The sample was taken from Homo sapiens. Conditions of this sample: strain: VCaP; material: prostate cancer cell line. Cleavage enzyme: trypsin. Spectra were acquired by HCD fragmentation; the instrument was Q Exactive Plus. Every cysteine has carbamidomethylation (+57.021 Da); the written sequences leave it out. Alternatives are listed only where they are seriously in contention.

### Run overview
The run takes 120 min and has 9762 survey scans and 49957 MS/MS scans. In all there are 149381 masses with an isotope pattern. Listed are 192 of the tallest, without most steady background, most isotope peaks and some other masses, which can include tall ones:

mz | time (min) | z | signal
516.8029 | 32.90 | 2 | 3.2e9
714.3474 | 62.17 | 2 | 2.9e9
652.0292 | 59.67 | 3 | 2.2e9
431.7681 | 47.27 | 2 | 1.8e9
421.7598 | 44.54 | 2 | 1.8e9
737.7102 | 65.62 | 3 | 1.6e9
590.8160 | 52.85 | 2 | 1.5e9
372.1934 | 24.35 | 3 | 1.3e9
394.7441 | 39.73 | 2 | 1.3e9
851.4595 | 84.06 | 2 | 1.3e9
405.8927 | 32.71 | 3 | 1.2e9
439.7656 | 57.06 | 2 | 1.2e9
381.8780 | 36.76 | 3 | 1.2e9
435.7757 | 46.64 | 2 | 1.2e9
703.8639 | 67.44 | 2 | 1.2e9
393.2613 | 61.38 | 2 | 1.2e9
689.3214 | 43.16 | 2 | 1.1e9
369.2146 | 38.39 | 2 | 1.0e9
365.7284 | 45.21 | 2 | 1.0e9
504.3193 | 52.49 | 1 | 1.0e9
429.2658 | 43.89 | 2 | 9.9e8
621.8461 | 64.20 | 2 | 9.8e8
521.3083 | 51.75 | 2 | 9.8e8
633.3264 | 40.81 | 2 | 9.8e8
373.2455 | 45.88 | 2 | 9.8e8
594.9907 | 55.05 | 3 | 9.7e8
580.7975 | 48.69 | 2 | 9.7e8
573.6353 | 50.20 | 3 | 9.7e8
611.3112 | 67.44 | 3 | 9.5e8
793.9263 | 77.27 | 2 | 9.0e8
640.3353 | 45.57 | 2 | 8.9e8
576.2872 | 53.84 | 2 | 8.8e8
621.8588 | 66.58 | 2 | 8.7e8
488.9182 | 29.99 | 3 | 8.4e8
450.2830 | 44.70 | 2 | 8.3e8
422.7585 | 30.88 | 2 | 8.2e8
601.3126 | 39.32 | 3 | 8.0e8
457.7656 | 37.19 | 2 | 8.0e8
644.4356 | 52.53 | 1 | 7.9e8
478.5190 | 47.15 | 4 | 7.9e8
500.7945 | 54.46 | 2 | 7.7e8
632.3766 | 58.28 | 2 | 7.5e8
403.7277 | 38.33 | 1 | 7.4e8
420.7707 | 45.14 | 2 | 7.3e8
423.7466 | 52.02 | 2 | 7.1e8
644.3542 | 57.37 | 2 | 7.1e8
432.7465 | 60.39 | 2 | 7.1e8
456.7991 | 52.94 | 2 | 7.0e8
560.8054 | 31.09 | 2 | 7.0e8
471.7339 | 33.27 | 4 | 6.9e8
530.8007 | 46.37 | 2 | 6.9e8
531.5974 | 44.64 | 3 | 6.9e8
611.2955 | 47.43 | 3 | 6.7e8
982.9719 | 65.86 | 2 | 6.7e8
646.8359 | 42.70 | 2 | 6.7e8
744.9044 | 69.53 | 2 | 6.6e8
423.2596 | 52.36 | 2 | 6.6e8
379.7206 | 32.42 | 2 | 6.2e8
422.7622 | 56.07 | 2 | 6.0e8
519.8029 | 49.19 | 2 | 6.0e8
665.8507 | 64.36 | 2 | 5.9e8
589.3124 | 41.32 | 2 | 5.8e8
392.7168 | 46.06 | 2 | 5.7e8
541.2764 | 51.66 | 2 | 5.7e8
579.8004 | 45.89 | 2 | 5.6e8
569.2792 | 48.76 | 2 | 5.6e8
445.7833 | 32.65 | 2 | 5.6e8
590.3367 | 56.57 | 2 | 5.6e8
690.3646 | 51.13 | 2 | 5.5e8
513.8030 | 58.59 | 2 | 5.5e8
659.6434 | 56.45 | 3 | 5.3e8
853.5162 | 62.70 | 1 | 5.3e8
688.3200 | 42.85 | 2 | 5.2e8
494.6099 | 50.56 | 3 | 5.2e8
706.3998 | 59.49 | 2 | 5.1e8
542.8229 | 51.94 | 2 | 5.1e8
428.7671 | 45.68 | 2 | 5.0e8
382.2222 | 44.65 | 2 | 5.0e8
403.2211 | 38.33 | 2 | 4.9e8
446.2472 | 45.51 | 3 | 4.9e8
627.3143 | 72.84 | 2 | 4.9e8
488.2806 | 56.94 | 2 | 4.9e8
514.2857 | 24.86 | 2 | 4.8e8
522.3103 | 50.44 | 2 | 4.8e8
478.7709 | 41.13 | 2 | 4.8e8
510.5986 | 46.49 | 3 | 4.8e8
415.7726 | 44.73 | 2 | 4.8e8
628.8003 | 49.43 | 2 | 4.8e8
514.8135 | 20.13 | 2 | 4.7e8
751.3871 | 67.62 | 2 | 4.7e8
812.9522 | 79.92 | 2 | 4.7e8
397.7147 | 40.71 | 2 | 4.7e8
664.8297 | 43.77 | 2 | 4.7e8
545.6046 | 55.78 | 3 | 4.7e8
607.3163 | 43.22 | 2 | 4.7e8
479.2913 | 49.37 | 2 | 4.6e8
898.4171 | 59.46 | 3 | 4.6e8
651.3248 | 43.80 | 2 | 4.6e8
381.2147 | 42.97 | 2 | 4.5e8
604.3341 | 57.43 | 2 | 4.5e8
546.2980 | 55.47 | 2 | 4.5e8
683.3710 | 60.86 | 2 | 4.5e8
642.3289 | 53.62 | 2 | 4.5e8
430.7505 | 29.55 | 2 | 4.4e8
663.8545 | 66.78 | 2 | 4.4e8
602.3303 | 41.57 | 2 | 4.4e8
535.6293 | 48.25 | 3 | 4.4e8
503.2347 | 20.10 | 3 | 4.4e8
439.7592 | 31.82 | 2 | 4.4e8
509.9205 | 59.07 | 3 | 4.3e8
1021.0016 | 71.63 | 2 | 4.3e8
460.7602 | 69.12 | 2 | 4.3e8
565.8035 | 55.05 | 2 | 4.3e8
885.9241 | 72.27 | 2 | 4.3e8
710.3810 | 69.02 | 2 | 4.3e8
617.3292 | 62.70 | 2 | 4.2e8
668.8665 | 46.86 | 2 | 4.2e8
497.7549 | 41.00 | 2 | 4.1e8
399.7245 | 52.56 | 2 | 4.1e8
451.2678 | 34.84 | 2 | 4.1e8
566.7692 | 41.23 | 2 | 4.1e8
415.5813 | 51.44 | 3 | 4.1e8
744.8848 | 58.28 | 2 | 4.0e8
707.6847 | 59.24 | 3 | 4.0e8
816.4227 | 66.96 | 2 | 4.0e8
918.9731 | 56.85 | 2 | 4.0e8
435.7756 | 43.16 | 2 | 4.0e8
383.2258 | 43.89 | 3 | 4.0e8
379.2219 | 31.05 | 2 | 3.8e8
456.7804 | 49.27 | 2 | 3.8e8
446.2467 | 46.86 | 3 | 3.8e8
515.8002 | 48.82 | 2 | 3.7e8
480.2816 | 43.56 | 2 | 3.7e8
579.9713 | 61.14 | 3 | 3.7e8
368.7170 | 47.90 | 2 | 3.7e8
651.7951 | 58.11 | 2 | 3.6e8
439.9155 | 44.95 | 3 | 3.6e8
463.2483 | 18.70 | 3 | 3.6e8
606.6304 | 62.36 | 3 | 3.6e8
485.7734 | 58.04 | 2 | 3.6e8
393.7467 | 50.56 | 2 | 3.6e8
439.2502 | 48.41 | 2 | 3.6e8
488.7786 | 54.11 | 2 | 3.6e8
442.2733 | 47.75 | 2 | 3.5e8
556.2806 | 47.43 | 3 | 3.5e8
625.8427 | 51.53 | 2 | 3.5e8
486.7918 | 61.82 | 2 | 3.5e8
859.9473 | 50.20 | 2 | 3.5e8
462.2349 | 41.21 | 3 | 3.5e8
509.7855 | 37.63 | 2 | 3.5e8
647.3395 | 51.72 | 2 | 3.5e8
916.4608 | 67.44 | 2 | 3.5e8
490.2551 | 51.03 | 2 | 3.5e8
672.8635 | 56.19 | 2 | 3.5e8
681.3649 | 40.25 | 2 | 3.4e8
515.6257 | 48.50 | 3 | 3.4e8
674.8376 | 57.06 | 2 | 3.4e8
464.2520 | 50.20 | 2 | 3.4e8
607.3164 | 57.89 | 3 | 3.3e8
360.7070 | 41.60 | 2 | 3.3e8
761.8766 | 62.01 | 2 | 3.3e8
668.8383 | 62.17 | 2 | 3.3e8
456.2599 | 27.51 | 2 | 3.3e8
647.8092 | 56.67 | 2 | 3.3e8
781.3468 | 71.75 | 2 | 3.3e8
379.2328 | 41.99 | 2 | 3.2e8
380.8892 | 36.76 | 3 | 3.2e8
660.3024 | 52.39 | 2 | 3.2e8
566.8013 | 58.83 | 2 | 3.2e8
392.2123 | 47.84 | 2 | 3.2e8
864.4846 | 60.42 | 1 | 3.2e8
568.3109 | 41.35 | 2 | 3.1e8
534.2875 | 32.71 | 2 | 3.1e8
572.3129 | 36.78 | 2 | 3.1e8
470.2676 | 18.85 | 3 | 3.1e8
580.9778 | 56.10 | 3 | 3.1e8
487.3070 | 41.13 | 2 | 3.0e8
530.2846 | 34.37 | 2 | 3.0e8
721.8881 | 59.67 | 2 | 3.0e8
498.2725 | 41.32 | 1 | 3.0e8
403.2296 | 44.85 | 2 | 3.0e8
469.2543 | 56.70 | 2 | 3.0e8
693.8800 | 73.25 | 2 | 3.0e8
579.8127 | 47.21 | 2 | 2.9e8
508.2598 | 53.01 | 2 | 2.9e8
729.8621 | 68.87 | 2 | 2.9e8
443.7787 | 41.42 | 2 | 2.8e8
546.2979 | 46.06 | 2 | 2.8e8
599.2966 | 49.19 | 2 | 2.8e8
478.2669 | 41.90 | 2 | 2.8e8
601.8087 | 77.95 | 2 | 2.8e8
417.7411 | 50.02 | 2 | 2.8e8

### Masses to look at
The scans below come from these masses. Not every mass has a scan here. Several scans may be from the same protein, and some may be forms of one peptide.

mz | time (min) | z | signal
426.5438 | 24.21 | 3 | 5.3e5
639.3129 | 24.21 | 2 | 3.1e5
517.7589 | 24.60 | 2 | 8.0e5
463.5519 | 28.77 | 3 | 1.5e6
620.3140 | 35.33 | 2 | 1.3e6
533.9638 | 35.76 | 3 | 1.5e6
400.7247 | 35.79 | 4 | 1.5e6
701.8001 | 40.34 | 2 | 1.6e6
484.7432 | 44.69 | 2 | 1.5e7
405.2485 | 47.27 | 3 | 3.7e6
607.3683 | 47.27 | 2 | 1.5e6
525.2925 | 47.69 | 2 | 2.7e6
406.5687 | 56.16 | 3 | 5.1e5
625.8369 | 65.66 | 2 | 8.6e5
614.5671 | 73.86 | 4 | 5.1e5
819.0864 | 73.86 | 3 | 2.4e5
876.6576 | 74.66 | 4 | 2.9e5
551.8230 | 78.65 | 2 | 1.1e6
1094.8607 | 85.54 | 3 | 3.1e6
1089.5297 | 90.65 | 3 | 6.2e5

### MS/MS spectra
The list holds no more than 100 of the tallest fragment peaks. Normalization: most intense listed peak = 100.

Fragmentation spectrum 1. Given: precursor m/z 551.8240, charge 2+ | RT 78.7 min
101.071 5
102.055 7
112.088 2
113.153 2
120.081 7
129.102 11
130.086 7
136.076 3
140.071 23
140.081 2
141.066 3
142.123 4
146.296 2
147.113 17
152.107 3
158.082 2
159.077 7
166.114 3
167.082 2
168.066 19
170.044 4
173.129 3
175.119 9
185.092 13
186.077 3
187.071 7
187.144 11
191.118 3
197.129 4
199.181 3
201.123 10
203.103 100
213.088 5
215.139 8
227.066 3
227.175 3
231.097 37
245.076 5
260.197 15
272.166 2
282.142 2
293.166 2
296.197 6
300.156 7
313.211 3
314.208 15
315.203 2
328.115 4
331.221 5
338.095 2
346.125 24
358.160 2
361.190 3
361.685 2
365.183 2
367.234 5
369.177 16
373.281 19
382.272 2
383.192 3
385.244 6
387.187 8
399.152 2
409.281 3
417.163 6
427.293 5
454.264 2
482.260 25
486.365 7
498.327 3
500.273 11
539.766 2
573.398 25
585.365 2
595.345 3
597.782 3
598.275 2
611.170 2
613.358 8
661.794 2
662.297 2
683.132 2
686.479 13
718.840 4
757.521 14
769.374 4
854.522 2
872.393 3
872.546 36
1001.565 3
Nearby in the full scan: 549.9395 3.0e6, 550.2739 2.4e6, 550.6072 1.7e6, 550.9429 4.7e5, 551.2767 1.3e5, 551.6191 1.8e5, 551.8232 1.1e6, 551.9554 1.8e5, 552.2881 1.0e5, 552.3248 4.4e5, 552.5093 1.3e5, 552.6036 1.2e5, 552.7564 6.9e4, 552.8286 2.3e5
First choice: TEDAISILLK, probability 99%
Protein: Protein Hook homolog 2 (HOOK2, Q96ED9)
Marked peaks: imm. E 102.055, y1-18 129.102, y1-17 130.086, y1 147.113, internal-DA-28 159.077, internal-IS-28 173.129, internal-DA 187.071, internal-IL-28 199.181, internal-IS 201.123, a2 203.103, b2-18 213.088, internal-ED-18 227.066, internal-IL 227.175, b2 231.097, internal-ED 245.076, y2 260.197, internal-ISI-18 296.197, internal-DAI 300.156, internal-ISI 314.208, b3-18 328.115, b3 346.125, y3 373.281, internal-AISI 385.244, internal-DAIS 387.187, b4-18 399.152, b4 417.163, internal-ISIL 427.293, y4 486.365, y5 573.398, y6 686.479, y7 757.521, y8 872.546

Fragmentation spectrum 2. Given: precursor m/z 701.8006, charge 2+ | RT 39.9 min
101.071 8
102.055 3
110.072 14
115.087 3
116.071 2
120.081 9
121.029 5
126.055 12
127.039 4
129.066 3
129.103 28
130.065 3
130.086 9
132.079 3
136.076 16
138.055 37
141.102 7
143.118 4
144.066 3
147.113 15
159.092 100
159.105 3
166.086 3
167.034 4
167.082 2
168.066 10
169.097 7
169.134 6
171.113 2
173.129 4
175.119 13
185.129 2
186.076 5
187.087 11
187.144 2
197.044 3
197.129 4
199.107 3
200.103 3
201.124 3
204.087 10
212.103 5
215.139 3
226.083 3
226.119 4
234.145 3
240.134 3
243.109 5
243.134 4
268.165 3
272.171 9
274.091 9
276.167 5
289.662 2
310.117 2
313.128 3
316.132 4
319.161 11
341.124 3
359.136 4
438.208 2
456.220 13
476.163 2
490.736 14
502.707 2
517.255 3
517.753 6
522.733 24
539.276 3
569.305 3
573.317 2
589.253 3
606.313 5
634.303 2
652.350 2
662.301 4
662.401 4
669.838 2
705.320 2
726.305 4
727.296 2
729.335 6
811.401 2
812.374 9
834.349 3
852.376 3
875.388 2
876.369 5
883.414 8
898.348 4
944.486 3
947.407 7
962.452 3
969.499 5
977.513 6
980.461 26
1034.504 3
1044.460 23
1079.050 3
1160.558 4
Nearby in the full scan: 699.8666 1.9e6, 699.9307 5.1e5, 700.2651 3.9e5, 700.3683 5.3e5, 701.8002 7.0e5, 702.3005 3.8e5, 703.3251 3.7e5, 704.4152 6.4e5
First choice: DGWPAM[Oxidation]CIHGDK, probability 99%
Protein: Probable ATP-dependent RNA helicase DDX17 (DDX17, Q92841)
Marked peaks: imm. H 110.072, y1-18 129.103, y1-17 130.086, y1 147.113, imm. W 159.092, internal-HGD 310.117, internal-PAM[Oxidation] 316.132, y3 319.161, b3-18 341.124, b3 359.136, y4-18 438.208, y4 456.220, internal-PAM[Oxidation]C 476.163, y9-64^2 490.736, y9^2 522.733, y5 569.305, internal-PAM[Oxidation]CIH 726.305, y6 729.335, y7-64 812.374, y7 876.369, y8-64 883.414, y8 947.407, y9-64 980.461, y9 1044.460

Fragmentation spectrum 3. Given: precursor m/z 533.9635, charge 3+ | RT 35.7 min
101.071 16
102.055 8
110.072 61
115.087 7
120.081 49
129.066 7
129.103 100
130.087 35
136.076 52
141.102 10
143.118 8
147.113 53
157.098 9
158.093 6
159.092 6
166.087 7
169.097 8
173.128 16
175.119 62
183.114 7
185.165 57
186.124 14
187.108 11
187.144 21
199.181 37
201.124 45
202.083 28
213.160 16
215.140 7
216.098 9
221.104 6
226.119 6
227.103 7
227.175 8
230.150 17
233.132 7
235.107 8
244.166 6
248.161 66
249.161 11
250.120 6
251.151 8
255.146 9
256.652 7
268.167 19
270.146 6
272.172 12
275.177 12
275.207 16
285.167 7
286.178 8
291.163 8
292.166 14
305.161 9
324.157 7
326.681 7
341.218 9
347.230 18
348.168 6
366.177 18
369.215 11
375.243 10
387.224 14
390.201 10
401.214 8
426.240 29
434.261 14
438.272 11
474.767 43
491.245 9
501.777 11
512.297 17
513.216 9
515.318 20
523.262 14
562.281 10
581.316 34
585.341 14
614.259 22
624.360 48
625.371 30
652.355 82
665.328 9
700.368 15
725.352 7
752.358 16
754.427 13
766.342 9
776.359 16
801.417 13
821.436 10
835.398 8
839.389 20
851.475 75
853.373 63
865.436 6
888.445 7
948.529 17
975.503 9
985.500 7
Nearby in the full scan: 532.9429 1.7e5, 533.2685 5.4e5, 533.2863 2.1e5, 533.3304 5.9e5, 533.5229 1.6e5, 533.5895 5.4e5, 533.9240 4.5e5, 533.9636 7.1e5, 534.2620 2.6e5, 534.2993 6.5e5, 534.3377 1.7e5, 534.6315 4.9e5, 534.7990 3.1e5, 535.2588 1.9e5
First choice: QRPAAGAPPELHSLR, probability 99%
Protein: Protein Hook homolog 2 (HOOK2, Q96ED9)
Marked peaks: a1 101.071, imm. E 102.055, imm. H 110.072, y1-17 158.093, y1 175.119, internal-GAP 226.119, y4^2 256.652, b2 285.167, b6^2 291.163, internal-PPE 324.157, b7^2 326.681, y7^2 426.240, y8^2 474.767, y9-17^2 501.777, y4 512.297, b6 581.316, a7 624.360, b7 652.355, y6 754.427, y7 851.475, y8 948.529, b10 975.503
Probable second peptide in the scan: DIHM[Oxidation]TPSTDFYKK/3 at m/z 533.59, with y1 147.113, y2 275.207, b3 366.177, y3 438.272, b4 513.216, y4 585.341, b5 614.259, y5 700.368, y6 801.417, y7 888.445, y8 985.500

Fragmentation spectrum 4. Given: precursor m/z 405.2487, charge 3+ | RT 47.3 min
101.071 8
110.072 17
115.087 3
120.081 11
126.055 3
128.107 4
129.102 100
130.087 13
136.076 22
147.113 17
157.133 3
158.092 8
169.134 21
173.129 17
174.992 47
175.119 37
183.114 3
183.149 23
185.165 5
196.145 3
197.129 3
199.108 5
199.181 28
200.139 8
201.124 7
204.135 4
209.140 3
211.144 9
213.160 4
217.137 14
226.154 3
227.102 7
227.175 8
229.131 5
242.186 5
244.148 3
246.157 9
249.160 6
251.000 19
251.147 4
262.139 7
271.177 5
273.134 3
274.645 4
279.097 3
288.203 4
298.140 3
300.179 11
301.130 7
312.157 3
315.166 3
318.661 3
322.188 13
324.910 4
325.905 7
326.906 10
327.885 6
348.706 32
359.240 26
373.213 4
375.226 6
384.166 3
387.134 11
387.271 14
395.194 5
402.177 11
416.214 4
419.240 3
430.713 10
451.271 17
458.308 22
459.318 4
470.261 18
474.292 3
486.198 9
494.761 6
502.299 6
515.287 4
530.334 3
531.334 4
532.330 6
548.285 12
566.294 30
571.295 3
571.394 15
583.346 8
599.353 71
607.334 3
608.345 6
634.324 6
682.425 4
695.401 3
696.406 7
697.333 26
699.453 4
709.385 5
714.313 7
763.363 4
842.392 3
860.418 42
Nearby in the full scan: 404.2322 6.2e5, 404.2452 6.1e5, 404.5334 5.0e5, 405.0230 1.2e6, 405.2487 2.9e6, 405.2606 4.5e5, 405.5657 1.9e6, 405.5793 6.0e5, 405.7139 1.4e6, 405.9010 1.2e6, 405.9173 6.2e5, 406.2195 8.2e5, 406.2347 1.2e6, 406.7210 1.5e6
First choice: AKDTVQLVIAR, probability 90%
Protein: Multiple PDZ domain protein (MPDZ, O75970)
Marked peaks: imm. Q 101.071, y1-17 158.092, y1 175.119, b2-17 183.114, b2 200.139, y2-17 229.131, y2 246.157, b3-17 298.140, b3 315.166, y3 359.240, b4 416.214, y4 458.308, b5 515.287, y5 571.394, y6-17 682.425, y6 699.453
Probable second peptide in the scan: LLKPECVLDK/3 at m/z 405.57, with y1 147.113, b2 227.175, y2 262.139, y3 375.226, y4 474.292, y5 634.324, y6 763.363, y7 860.418

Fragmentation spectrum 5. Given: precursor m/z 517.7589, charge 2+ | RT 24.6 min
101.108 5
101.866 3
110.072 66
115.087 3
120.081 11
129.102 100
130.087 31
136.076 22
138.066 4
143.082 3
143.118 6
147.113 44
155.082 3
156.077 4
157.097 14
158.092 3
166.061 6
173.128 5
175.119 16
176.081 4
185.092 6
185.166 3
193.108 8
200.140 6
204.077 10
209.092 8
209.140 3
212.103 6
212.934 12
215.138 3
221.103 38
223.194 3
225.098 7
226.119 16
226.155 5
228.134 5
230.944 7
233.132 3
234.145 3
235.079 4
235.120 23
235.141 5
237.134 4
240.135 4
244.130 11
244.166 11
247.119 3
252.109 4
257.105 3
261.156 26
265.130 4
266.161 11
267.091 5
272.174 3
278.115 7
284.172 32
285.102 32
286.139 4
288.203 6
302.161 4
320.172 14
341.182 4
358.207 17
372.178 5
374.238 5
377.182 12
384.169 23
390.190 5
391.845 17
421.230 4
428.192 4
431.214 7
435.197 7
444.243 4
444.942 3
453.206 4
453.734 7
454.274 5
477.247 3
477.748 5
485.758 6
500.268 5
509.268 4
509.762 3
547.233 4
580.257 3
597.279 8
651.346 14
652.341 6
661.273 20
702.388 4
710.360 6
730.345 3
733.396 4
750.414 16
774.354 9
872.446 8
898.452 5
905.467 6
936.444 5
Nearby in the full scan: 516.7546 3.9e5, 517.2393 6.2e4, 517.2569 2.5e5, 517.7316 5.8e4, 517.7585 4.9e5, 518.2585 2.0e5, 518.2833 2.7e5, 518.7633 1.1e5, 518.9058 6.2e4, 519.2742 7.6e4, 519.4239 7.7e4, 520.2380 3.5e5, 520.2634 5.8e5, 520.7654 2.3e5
First choice: M[Oxidation]HVYNINK, probability 99%
Protein: N-acetylated-alpha-linked acidic dipeptidase 2 (NAALAD2, Q9Y3Q0)
Marked peaks: imm. K 101.108, imm. H 110.072, y1-18 129.102, y1-17 130.087, imm. Y 136.076, y1 147.113, b2-64 221.103, y2-17 244.130, a2 257.105, y2 261.156, b2-18 267.091, b2 285.102, b3-64 320.172, y3 374.238, internal-VYN 377.182, b3 384.169, y7^2 444.243, precursor-64^2 485.758, b4 547.233, b5-64 597.279, y5 651.346, b5 661.273, b6-64 710.360, y6-17 733.396, y6 750.414, b6 774.354

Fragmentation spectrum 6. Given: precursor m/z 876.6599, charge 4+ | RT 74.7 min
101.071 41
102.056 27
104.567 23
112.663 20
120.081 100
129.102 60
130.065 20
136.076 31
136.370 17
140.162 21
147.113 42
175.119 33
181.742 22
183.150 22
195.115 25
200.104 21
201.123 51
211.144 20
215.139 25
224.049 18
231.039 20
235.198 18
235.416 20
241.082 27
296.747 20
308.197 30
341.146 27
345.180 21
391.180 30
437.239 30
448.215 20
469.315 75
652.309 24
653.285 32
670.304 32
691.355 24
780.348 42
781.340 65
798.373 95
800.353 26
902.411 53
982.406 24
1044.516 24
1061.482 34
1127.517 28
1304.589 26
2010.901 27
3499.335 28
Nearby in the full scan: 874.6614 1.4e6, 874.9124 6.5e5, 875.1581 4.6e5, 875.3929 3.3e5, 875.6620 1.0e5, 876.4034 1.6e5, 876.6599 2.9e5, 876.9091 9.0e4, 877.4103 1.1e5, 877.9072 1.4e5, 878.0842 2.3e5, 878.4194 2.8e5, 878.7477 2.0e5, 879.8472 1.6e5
First choice: no confident match

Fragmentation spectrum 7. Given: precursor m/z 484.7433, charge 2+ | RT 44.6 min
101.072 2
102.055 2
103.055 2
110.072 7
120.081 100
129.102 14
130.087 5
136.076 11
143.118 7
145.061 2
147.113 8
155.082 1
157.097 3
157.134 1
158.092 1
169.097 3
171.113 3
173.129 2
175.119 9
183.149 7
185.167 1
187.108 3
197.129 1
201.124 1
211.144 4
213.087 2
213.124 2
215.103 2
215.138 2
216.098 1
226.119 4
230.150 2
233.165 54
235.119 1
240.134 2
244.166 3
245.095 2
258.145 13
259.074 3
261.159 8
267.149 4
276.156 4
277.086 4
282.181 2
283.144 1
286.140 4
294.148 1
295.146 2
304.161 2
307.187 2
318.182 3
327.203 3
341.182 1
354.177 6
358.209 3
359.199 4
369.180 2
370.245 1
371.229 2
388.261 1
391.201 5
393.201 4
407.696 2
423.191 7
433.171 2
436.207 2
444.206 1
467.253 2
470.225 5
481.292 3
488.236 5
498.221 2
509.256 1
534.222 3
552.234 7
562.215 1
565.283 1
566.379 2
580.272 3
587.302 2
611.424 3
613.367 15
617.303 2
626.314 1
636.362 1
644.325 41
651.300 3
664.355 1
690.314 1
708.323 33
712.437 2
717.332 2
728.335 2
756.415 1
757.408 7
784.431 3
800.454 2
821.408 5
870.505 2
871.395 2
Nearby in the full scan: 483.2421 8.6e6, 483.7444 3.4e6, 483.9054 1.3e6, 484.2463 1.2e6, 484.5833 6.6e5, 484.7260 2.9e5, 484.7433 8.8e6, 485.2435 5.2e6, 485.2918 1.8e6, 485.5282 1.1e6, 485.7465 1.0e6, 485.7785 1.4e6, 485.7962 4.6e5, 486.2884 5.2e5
First choice: FLGVEM[Oxidation]EK, probability 99%
Protein: Ras GTPase-activating-like protein IQGAP2 (IQGAP2, Q13576)
Marked peaks: imm. E 102.055, imm. F 120.081, y1-18 129.102, y1-17 130.087, internal-LG-28 143.118, y1 147.113, internal-GV 157.097, internal-LG 171.113, a2 233.165, y2-18 258.145, internal-EM[Oxidation]-18 259.074, b2 261.159, y2 276.156, internal-EM[Oxidation] 277.086, internal-GVE 286.140, b3 318.182, y3 423.191, y4-64 488.236, y4-18 534.222, y4 552.234, y5-64 587.302, y6-64 644.325, y5 651.300, y6-18 690.314, y6 708.323, y7-64 757.408, y7 821.408

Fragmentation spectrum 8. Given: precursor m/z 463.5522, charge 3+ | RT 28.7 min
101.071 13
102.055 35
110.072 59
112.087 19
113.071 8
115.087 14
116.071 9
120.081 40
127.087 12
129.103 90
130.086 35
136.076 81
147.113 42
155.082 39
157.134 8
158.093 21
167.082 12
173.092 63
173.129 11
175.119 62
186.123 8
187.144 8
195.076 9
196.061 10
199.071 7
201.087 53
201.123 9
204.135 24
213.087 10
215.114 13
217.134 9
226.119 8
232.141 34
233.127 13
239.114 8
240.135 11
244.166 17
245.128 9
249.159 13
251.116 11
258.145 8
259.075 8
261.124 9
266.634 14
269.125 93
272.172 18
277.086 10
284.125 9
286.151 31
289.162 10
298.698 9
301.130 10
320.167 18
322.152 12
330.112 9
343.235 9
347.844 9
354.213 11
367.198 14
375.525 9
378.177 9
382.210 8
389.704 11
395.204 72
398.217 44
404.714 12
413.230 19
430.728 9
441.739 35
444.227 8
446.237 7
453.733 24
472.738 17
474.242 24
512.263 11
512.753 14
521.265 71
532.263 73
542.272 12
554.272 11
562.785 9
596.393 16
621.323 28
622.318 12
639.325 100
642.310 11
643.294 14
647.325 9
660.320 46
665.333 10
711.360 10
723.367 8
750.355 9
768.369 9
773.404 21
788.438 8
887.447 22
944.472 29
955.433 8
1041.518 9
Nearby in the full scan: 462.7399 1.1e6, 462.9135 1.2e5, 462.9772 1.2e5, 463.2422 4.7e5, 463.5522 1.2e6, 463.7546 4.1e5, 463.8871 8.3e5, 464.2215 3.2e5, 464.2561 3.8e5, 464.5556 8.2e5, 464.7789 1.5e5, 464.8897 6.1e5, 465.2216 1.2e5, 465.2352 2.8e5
First choice: AEM[Oxidation]PGNLQHYGR, probability 99%
Protein: Vacuolar fusion protein CCZ1 homolog (CCZ1, P86791)
Marked peaks: imm. Q 101.071, imm. E 102.055, imm. H 110.072, imm. R-17 112.087, imm. Y 136.076, y1-17 158.093, a2 173.092, y1 175.119, b2 201.087, y2-17 215.114, y2 232.141, y4^2 266.634, internal-PGN 269.125, b3-64 284.125, y5-17^2 322.152, b3-18 330.112, y9^3 347.844, y3-17 378.177, internal-PGNL 382.210, y3 395.204, y7^2 444.227, y8^2 472.738, y9-17^2 512.753, y9^2 521.265, y4 532.263, internal-LQHY 542.272, y5-17 643.294, internal-PGNLQH 647.325, y5 660.320, y6 773.404, y7 887.447, y8 944.472, y9 1041.518

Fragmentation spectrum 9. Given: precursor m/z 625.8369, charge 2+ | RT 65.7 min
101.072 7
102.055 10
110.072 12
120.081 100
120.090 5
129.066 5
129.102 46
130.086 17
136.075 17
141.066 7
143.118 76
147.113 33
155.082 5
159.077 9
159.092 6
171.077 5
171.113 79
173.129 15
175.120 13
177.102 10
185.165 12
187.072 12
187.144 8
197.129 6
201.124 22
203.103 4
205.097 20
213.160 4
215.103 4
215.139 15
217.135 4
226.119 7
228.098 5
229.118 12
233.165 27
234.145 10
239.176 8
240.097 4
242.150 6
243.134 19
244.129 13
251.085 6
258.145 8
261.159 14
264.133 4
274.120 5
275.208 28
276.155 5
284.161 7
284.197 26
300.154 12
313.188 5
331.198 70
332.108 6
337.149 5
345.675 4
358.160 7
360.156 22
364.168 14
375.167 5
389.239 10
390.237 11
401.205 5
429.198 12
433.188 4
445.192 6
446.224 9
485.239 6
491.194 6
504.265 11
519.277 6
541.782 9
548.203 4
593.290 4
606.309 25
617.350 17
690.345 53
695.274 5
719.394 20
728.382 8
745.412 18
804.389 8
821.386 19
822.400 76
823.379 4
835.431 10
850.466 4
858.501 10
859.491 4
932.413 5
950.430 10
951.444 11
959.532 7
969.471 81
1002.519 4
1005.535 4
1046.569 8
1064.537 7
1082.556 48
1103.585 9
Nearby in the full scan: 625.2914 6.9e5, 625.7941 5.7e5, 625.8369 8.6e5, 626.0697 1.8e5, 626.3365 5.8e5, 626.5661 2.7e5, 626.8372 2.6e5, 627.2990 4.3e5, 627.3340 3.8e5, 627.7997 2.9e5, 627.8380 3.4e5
First choice: FGSTLQLDLEK, probability 99%
Protein: R3H and coiled-coil domain-containing protein 1 (R3HCC1, Q9Y3T6)
Marked peaks: imm. Q 101.072, imm. E 102.055, imm. F 120.081, y1-18 129.102, y1-17 130.086, y1 147.113, a2 177.102, b2 205.097, y2-18 258.145, a3 264.133, b3-18 274.120, y2 276.155, b4-18 375.167, y3 389.239, y4 504.265, y5 617.350, y6-17 728.382, y6 745.412, y7 858.501, y8 959.532, y9 1046.569, y10 1103.585
Probable second peptide in the scan: ADIEMPFDPSK/2 at m/z 625.29, with b2 187.072, y2 234.145, b3 300.154, y3 331.198, b4 429.198, y4 446.224, y5 593.290, y6 690.345, y7 821.386, y8 950.430

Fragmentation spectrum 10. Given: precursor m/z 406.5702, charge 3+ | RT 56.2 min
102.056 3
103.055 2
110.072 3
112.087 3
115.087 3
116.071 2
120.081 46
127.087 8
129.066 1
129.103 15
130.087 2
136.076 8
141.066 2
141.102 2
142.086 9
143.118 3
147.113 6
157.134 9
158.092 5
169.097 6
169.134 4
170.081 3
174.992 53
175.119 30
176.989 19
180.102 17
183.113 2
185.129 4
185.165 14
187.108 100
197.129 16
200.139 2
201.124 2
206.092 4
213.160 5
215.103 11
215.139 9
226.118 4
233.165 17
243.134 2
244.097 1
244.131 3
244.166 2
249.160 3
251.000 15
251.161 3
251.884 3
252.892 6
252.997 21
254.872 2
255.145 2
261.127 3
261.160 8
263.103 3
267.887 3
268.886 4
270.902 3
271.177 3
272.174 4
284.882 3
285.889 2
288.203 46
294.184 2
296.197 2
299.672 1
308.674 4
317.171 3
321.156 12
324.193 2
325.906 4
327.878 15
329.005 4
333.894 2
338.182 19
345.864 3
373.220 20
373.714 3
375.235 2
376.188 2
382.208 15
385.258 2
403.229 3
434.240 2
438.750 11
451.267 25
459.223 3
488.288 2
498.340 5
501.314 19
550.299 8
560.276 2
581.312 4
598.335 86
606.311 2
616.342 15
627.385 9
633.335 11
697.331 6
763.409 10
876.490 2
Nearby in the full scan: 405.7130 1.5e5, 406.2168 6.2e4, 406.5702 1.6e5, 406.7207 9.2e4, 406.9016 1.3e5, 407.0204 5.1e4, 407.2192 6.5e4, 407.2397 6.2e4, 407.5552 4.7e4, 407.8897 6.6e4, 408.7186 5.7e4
First choice: EIVLFDKPTR, probability 50%; ELVLFDKPTR, probability 50%
Protein: Divergent protein kinase domain 1A (DIPK1A, Q5T7M9) (or a close relative)
Marked peaks for the leading candidate: a1 102.056, imm. R-17 112.087, imm. F 120.081, y1-17 158.092, y1 175.119, a2 215.139, b2 243.134, y4^2 251.161, y5-18^2 299.672, y5^2 308.674, b3-18 324.193, y3 373.220, internal-LFD 376.188, y6^2 382.208, y7^2 438.750, y8^2 488.288, y4 501.314, y5-18 598.335, y5 616.342, y6 763.409, y7 876.490

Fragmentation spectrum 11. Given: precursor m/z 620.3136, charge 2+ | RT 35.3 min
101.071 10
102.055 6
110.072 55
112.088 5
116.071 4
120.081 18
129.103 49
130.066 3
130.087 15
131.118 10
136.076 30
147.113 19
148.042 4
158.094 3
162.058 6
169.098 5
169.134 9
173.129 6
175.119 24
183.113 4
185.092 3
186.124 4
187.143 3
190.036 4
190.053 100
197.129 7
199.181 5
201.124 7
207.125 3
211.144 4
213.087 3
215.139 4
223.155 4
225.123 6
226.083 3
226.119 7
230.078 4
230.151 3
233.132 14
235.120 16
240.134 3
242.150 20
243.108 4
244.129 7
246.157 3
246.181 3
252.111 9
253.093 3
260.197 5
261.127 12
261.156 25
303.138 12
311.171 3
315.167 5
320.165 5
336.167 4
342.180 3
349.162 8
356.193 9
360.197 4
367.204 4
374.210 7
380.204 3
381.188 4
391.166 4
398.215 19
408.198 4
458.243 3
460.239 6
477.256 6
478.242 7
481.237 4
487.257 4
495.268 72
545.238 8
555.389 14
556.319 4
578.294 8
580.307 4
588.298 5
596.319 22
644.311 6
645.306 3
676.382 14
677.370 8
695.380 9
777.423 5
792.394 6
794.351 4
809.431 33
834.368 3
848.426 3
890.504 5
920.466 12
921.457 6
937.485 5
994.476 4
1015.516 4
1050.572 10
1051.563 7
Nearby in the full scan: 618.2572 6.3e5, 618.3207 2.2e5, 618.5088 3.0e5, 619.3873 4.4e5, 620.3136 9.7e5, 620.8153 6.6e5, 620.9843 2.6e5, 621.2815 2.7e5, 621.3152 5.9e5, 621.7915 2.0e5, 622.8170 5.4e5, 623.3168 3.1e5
First choice: [Acetyl]-M[Oxidation]LQNVTPHNK, probability 99%
Protein: Bromodomain-containing protein 2 (BRD2, P25440)
Marked peaks: imm. Q 101.071, imm. H 110.072, y1-18 129.103, y1-17 130.087, y1 147.113, a1 162.058, internal-VT-28 173.129, internal-VT-18 183.113, b1 190.053, internal-VT 201.124, internal-PH-28 207.125, internal-PH 235.120, internal-LQ 242.150, internal-QN 243.108, y2-17 244.129, internal-HN 252.111, y2 261.156, b2 303.138, internal-NVT 315.167, internal-TPH 336.167, internal-QNV 342.180, internal-PHN 349.162, internal-LQN 356.193, y3-18 380.204, y3-17 381.188, y3 398.215, y8-18^2 460.239, y4-18 477.256, y4-17 478.242, b8-18^2 481.237, y4 495.268, b4 545.238, b5-64 580.307, y5 596.319, b5 644.311, y6-18 677.370, y6 695.380, y7-17 792.394, y7 809.431, y8-17 920.466, y8 937.485, y9 1050.572

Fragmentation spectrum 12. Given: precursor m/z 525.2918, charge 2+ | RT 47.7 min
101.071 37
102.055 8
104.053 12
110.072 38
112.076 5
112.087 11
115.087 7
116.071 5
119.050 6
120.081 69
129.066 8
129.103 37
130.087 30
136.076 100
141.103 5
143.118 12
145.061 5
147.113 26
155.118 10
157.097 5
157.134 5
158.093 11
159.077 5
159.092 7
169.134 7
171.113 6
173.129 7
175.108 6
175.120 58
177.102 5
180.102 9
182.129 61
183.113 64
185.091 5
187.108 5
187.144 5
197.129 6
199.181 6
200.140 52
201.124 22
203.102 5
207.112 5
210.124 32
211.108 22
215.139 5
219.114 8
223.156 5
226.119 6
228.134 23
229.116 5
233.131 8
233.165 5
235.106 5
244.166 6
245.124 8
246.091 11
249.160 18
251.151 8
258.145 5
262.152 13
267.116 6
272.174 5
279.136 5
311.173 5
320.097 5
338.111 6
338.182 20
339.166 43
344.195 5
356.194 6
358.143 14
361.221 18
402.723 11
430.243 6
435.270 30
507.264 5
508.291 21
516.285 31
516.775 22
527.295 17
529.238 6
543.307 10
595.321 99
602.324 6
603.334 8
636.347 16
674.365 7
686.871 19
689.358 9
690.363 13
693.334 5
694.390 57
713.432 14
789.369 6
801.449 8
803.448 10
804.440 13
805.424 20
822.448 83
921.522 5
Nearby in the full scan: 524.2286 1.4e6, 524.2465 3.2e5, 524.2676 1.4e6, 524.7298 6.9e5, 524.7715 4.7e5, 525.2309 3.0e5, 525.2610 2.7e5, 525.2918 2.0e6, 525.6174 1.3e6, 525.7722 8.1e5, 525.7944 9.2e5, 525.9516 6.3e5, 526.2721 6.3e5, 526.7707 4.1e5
First choice: QVQVSFVSR, probability 99%
Protein: DmX-like protein 1 (DMXL1, Q9Y485)
Marked peaks: a1 101.071, imm. R-17 112.087, imm. F 120.081, y1-17 158.093, y1 175.120, internal-VS 187.108, a2 200.140, b2-18 210.124, b2-17 211.108, b2 228.134, y2-17 245.124, y2 262.152, b3-18 338.182, b3-17 339.166, y3-17 344.195, b3 356.194, y3 361.221, y7-18^2 402.723, y4 508.291, precursor-18^2 516.285, precursor-17^2 516.775, y5 595.321, b6 689.358, y6 694.390, y7-18 804.440, y7-17 805.424, y7 822.448, y8 921.522

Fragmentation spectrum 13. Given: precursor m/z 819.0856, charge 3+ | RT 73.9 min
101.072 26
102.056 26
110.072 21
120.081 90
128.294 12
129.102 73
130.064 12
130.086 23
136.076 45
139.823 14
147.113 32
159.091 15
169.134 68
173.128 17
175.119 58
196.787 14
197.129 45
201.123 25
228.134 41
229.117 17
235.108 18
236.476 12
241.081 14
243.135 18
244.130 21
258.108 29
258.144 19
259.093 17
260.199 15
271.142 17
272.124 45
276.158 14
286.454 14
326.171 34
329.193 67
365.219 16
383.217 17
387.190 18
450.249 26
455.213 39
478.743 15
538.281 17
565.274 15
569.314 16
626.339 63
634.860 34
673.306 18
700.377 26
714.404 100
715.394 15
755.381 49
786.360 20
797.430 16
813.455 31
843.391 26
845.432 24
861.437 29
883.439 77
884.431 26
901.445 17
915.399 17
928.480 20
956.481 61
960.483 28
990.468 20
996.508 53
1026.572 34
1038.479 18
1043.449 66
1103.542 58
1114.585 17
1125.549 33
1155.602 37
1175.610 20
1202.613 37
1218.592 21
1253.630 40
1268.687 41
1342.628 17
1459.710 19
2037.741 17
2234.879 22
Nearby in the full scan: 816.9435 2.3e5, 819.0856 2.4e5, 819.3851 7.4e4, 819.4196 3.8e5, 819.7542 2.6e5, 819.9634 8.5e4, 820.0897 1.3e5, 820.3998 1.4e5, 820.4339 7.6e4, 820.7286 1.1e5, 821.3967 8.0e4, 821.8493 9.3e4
First choice: SENRGELGIFVQEIQEGSVAHR, probability 99%
Protein: Multiple PDZ domain protein (MPDZ, O75970)
Marked peaks: imm. Q 101.072, imm. E 102.056, imm. H 110.072, imm. F 120.081, y1 175.119, b4-18^2 235.108, internal-GSV 244.130, internal-SVA 258.144, y5-18^2 276.158, y3 383.217, b9^2 478.743, y5 569.314, y6 626.339, y7 755.381, b7 786.360, b8 843.391, y8 883.439, a9 928.480, b9 956.481, y9 996.508, b10 1103.542, y10 1125.549, y21-18^2 1175.610, b11 1202.613, y11 1253.630, b13 1459.710

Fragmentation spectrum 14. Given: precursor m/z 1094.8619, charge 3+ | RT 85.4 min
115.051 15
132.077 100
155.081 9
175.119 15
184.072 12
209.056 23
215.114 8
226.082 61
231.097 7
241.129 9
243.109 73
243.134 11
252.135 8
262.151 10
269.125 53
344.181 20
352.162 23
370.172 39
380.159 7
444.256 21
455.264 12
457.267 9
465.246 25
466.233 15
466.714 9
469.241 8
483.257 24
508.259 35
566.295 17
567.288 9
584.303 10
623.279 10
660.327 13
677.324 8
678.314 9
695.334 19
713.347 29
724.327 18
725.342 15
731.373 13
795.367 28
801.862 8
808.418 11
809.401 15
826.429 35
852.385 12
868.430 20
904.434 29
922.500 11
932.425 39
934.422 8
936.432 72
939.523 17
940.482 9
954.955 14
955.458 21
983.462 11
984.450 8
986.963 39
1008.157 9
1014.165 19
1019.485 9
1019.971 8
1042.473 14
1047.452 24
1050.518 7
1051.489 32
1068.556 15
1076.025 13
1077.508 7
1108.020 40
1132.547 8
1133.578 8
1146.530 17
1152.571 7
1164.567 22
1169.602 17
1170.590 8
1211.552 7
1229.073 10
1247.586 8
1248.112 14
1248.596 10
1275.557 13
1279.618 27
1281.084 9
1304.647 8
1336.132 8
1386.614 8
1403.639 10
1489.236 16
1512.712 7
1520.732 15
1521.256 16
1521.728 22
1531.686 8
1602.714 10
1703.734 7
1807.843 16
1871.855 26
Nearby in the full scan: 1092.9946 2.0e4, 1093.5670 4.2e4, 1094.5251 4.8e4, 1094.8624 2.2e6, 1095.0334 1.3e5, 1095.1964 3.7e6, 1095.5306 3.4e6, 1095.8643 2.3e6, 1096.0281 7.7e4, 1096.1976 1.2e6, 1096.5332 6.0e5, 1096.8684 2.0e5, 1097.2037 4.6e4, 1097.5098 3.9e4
First choice: NQPGNTLTEILETPATAQQEVDHATDM[Oxidation]VSR, probability 99%
Protein: Ras GTPase-activating-like protein IQGAP2 (IQGAP2, Q13576)
Marked peaks: internal-PG 155.081, y1 175.119, a2 215.114, b2-17 226.082, internal-TE 231.097, b2 243.109, internal-EI 243.134, y2 262.151, internal-PGN 269.125, internal-LTE 344.181, internal-VDH 352.162, internal-PGNT 370.172, b4-17 380.159, y4-64 444.256, internal-LTEI 457.267, y8^2 466.714, internal-PATAQ 469.241, internal-PGNTL 483.257, y4 508.259, internal-PGNTLT 584.303, y5 623.279, y6 724.327, y7-64 731.373, y7 795.367, y14^2 801.862, y15^2 852.385, y8-64 868.430, y17-64^2 904.434, y8 932.425, y17^2 936.432, y18-64^2 954.955, b9 955.458, y18^2 986.963, y19-64^2 1019.485, y19-18^2 1042.473, y9 1047.452, b10-18 1050.518, y19^2 1051.489, y20-64^2 1076.025, y20^2 1108.020, y10 1146.530, y21^2 1164.567, y22^2 1229.073, y11 1275.557, y23^2 1279.618, y24^2 1336.132, y12-17 1386.614, y12 1403.639, y28^2 1520.732, y13 1531.686, y14 1602.714, y15 1703.734, y17 1871.855

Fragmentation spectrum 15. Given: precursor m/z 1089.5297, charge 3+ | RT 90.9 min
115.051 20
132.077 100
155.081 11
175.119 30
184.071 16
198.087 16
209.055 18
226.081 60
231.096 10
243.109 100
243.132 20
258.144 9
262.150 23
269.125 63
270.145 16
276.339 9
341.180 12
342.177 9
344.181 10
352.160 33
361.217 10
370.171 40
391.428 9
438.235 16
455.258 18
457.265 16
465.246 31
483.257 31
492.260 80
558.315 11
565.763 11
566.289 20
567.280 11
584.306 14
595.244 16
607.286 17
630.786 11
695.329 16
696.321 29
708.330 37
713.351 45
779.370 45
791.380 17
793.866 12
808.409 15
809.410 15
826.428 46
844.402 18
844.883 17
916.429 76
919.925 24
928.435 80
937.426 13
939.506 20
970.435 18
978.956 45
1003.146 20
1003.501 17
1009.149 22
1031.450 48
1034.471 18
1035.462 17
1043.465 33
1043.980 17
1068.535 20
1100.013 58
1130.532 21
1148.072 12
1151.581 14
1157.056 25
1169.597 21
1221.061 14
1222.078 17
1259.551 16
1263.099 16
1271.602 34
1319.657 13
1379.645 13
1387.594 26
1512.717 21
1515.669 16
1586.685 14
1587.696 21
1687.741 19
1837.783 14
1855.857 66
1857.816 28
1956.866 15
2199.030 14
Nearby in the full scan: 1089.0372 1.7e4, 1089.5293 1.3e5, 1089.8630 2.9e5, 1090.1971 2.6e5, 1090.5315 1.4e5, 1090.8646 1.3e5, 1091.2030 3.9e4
Against scan 14, this peptide measures about 16.00 Da lighter. Shared peaks include that scan's b2, y1 and y2. Moved by the same mass: scan 14's y4 to 492.260, y5 to 607.286, y6 to 708.330, y7 to 779.370, y8 to 916.429.
First choice: NQPGNTLTEILETPATAQQEVDHATDMVSR, probability 99%
Protein: Ras GTPase-activating-like protein IQGAP2 (IQGAP2, Q13576)
Marked peaks: internal-PG 155.081, y1 175.119, b2-17 226.081, internal-TE 231.096, b2 243.109, internal-EI 243.132, y2 262.150, internal-PGN 269.125, internal-TPA 270.145, internal-PATA 341.180, internal-LTE 344.181, internal-VDH 352.160, y3 361.217, internal-PGNT 370.171, internal-LTEI 457.265, internal-PGNTL 483.257, y4 492.260, y10^2 565.763, internal-PGNTLT 584.306, b6-17 595.244, y5 607.286, y6 708.330, y7 779.370, y14^2 793.866, b8-18 808.409, b8-18+i 809.410, y15^2 844.402, y8 916.429, y17-17^2 919.925, y17^2 928.435, b9-18 937.426, y18-17^2 970.435, y18^2 978.956, y9 1031.450, y19-18^2 1034.471, y19^2 1043.465, b10 1068.535, y20^2 1100.013, y10 1130.532, y21-17^2 1148.072, y22^2 1221.061, y11 1259.551, y23-17^2 1263.099, y23^2 1271.602, y24-17^2 1319.657, b26-17^2 1379.645, y28^2 1512.717, y13 1515.669, y15 1687.741, y17 1855.857, y20 2199.030

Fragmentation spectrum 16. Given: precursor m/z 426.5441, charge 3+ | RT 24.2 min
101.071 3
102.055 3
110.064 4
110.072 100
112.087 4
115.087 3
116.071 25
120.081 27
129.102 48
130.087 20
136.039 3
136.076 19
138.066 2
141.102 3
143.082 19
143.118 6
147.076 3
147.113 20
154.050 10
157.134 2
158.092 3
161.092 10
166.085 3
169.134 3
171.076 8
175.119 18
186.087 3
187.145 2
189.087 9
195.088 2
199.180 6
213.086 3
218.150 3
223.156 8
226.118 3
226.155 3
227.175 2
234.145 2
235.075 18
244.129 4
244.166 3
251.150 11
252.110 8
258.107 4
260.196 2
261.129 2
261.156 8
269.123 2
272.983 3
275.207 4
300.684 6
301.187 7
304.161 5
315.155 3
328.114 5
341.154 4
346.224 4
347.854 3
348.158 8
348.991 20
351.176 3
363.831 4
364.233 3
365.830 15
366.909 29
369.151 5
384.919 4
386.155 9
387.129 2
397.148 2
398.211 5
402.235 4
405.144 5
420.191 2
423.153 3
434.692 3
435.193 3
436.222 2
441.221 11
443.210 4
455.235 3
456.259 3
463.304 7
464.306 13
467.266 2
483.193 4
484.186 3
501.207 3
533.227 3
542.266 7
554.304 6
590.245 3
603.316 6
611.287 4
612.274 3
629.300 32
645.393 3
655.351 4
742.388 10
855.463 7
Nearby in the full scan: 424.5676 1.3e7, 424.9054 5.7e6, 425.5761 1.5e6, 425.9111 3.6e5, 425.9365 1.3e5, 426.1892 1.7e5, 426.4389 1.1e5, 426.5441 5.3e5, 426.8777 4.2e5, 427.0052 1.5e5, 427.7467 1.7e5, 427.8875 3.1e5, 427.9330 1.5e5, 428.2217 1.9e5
First choice: STSM[Oxidation]LISSGHNK, probability 99%
Protein: DmX-like protein 1 (DMXL1, Q9Y485)
Marked peaks: imm. H 110.072, y1-18 129.102, y1-17 130.087, y1 147.113, a2 161.092, b2-18 171.076, b2 189.087, y2-17 244.129, b3-18 258.107, y2 261.156, y6^2 315.155, internal-SM[Oxidation]L 348.158, internal-SSGH 369.151, y3 398.211, b4-18 405.144, b4 423.153, y4 455.235, y5 542.266, y6-18 611.287, y6-17 612.274, y6 629.300, y7 742.388, y8 855.463

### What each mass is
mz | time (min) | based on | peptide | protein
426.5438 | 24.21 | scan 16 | STSM[Oxidation]LISSGHNK | DMXL1
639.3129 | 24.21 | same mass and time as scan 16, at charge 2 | STSM[Oxidation]LISSGHNK | DMXL1
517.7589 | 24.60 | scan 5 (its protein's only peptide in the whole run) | M[Oxidation]HVYNINK | NAALAD2 (rests on one peptide)
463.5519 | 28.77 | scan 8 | AEM[Oxidation]PGNLQHYGR | CCZ1
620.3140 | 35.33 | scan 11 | [Acetyl]-M[Oxidation]LQNVTPHNK | BRD2
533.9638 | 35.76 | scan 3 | QRPAAGAPPELHSLR | HOOK2
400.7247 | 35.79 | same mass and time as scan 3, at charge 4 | QRPAAGAPPELHSLR | HOOK2
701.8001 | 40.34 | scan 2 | DGWPAM[Oxidation]CIHGDK | DDX17
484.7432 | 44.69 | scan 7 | FLGVEM[Oxidation]EK | IQGAP2
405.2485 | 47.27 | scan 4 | AKDTVQLVIAR | MPDZ
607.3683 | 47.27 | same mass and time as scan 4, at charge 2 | AKDTVQLVIAR | MPDZ
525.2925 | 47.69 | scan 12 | QVQVSFVSR | DMXL1
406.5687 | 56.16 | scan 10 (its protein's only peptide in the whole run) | EIVLFDKPTR (I or L uncertain) | DIPK1A (or a close relative) (rests on one peptide)
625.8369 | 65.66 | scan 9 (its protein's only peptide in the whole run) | FGSTLQLDLEK | R3HCC1 (rests on one peptide)
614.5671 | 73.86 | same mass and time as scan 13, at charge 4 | SENRGELGIFVQEIQEGSVAHR | MPDZ
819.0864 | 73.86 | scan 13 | SENRGELGIFVQEIQEGSVAHR | MPDZ
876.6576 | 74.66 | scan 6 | unknown | -
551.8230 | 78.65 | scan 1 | TEDAISILLK | HOOK2
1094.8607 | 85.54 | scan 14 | NQPGNTLTEILETPATAQQEVDHATDM[Oxidation]VSR | IQGAP2
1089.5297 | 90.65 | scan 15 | NQPGNTLTEILETPATAQQEVDHATDMVSR | IQGAP2

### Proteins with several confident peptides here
- Scans 1 and 3: 2 peptides of Protein Hook homolog 2 (HOOK2, Q96ED9). These scans cover residues 531-540 and 618-632 of its 719 residues.
- Scans 4 and 13: 2 peptides of Multiple PDZ domain protein (MPDZ, O75970). These scans cover residues 157-178 and 212-222 of its 2070 residues.
- Scans 7, 14 and 15: 2 peptides of Ras GTPase-activating-like protein IQGAP2 (IQGAP2, Q13576). These scans cover residues 1313-1342 and 1525-1532 of its 1575 residues.
- Scans 12 and 16: 2 peptides of DmX-like protein 1 (DMXL1, Q9Y485). These scans cover residues 521-529 and 572-583 of its 3027 residues.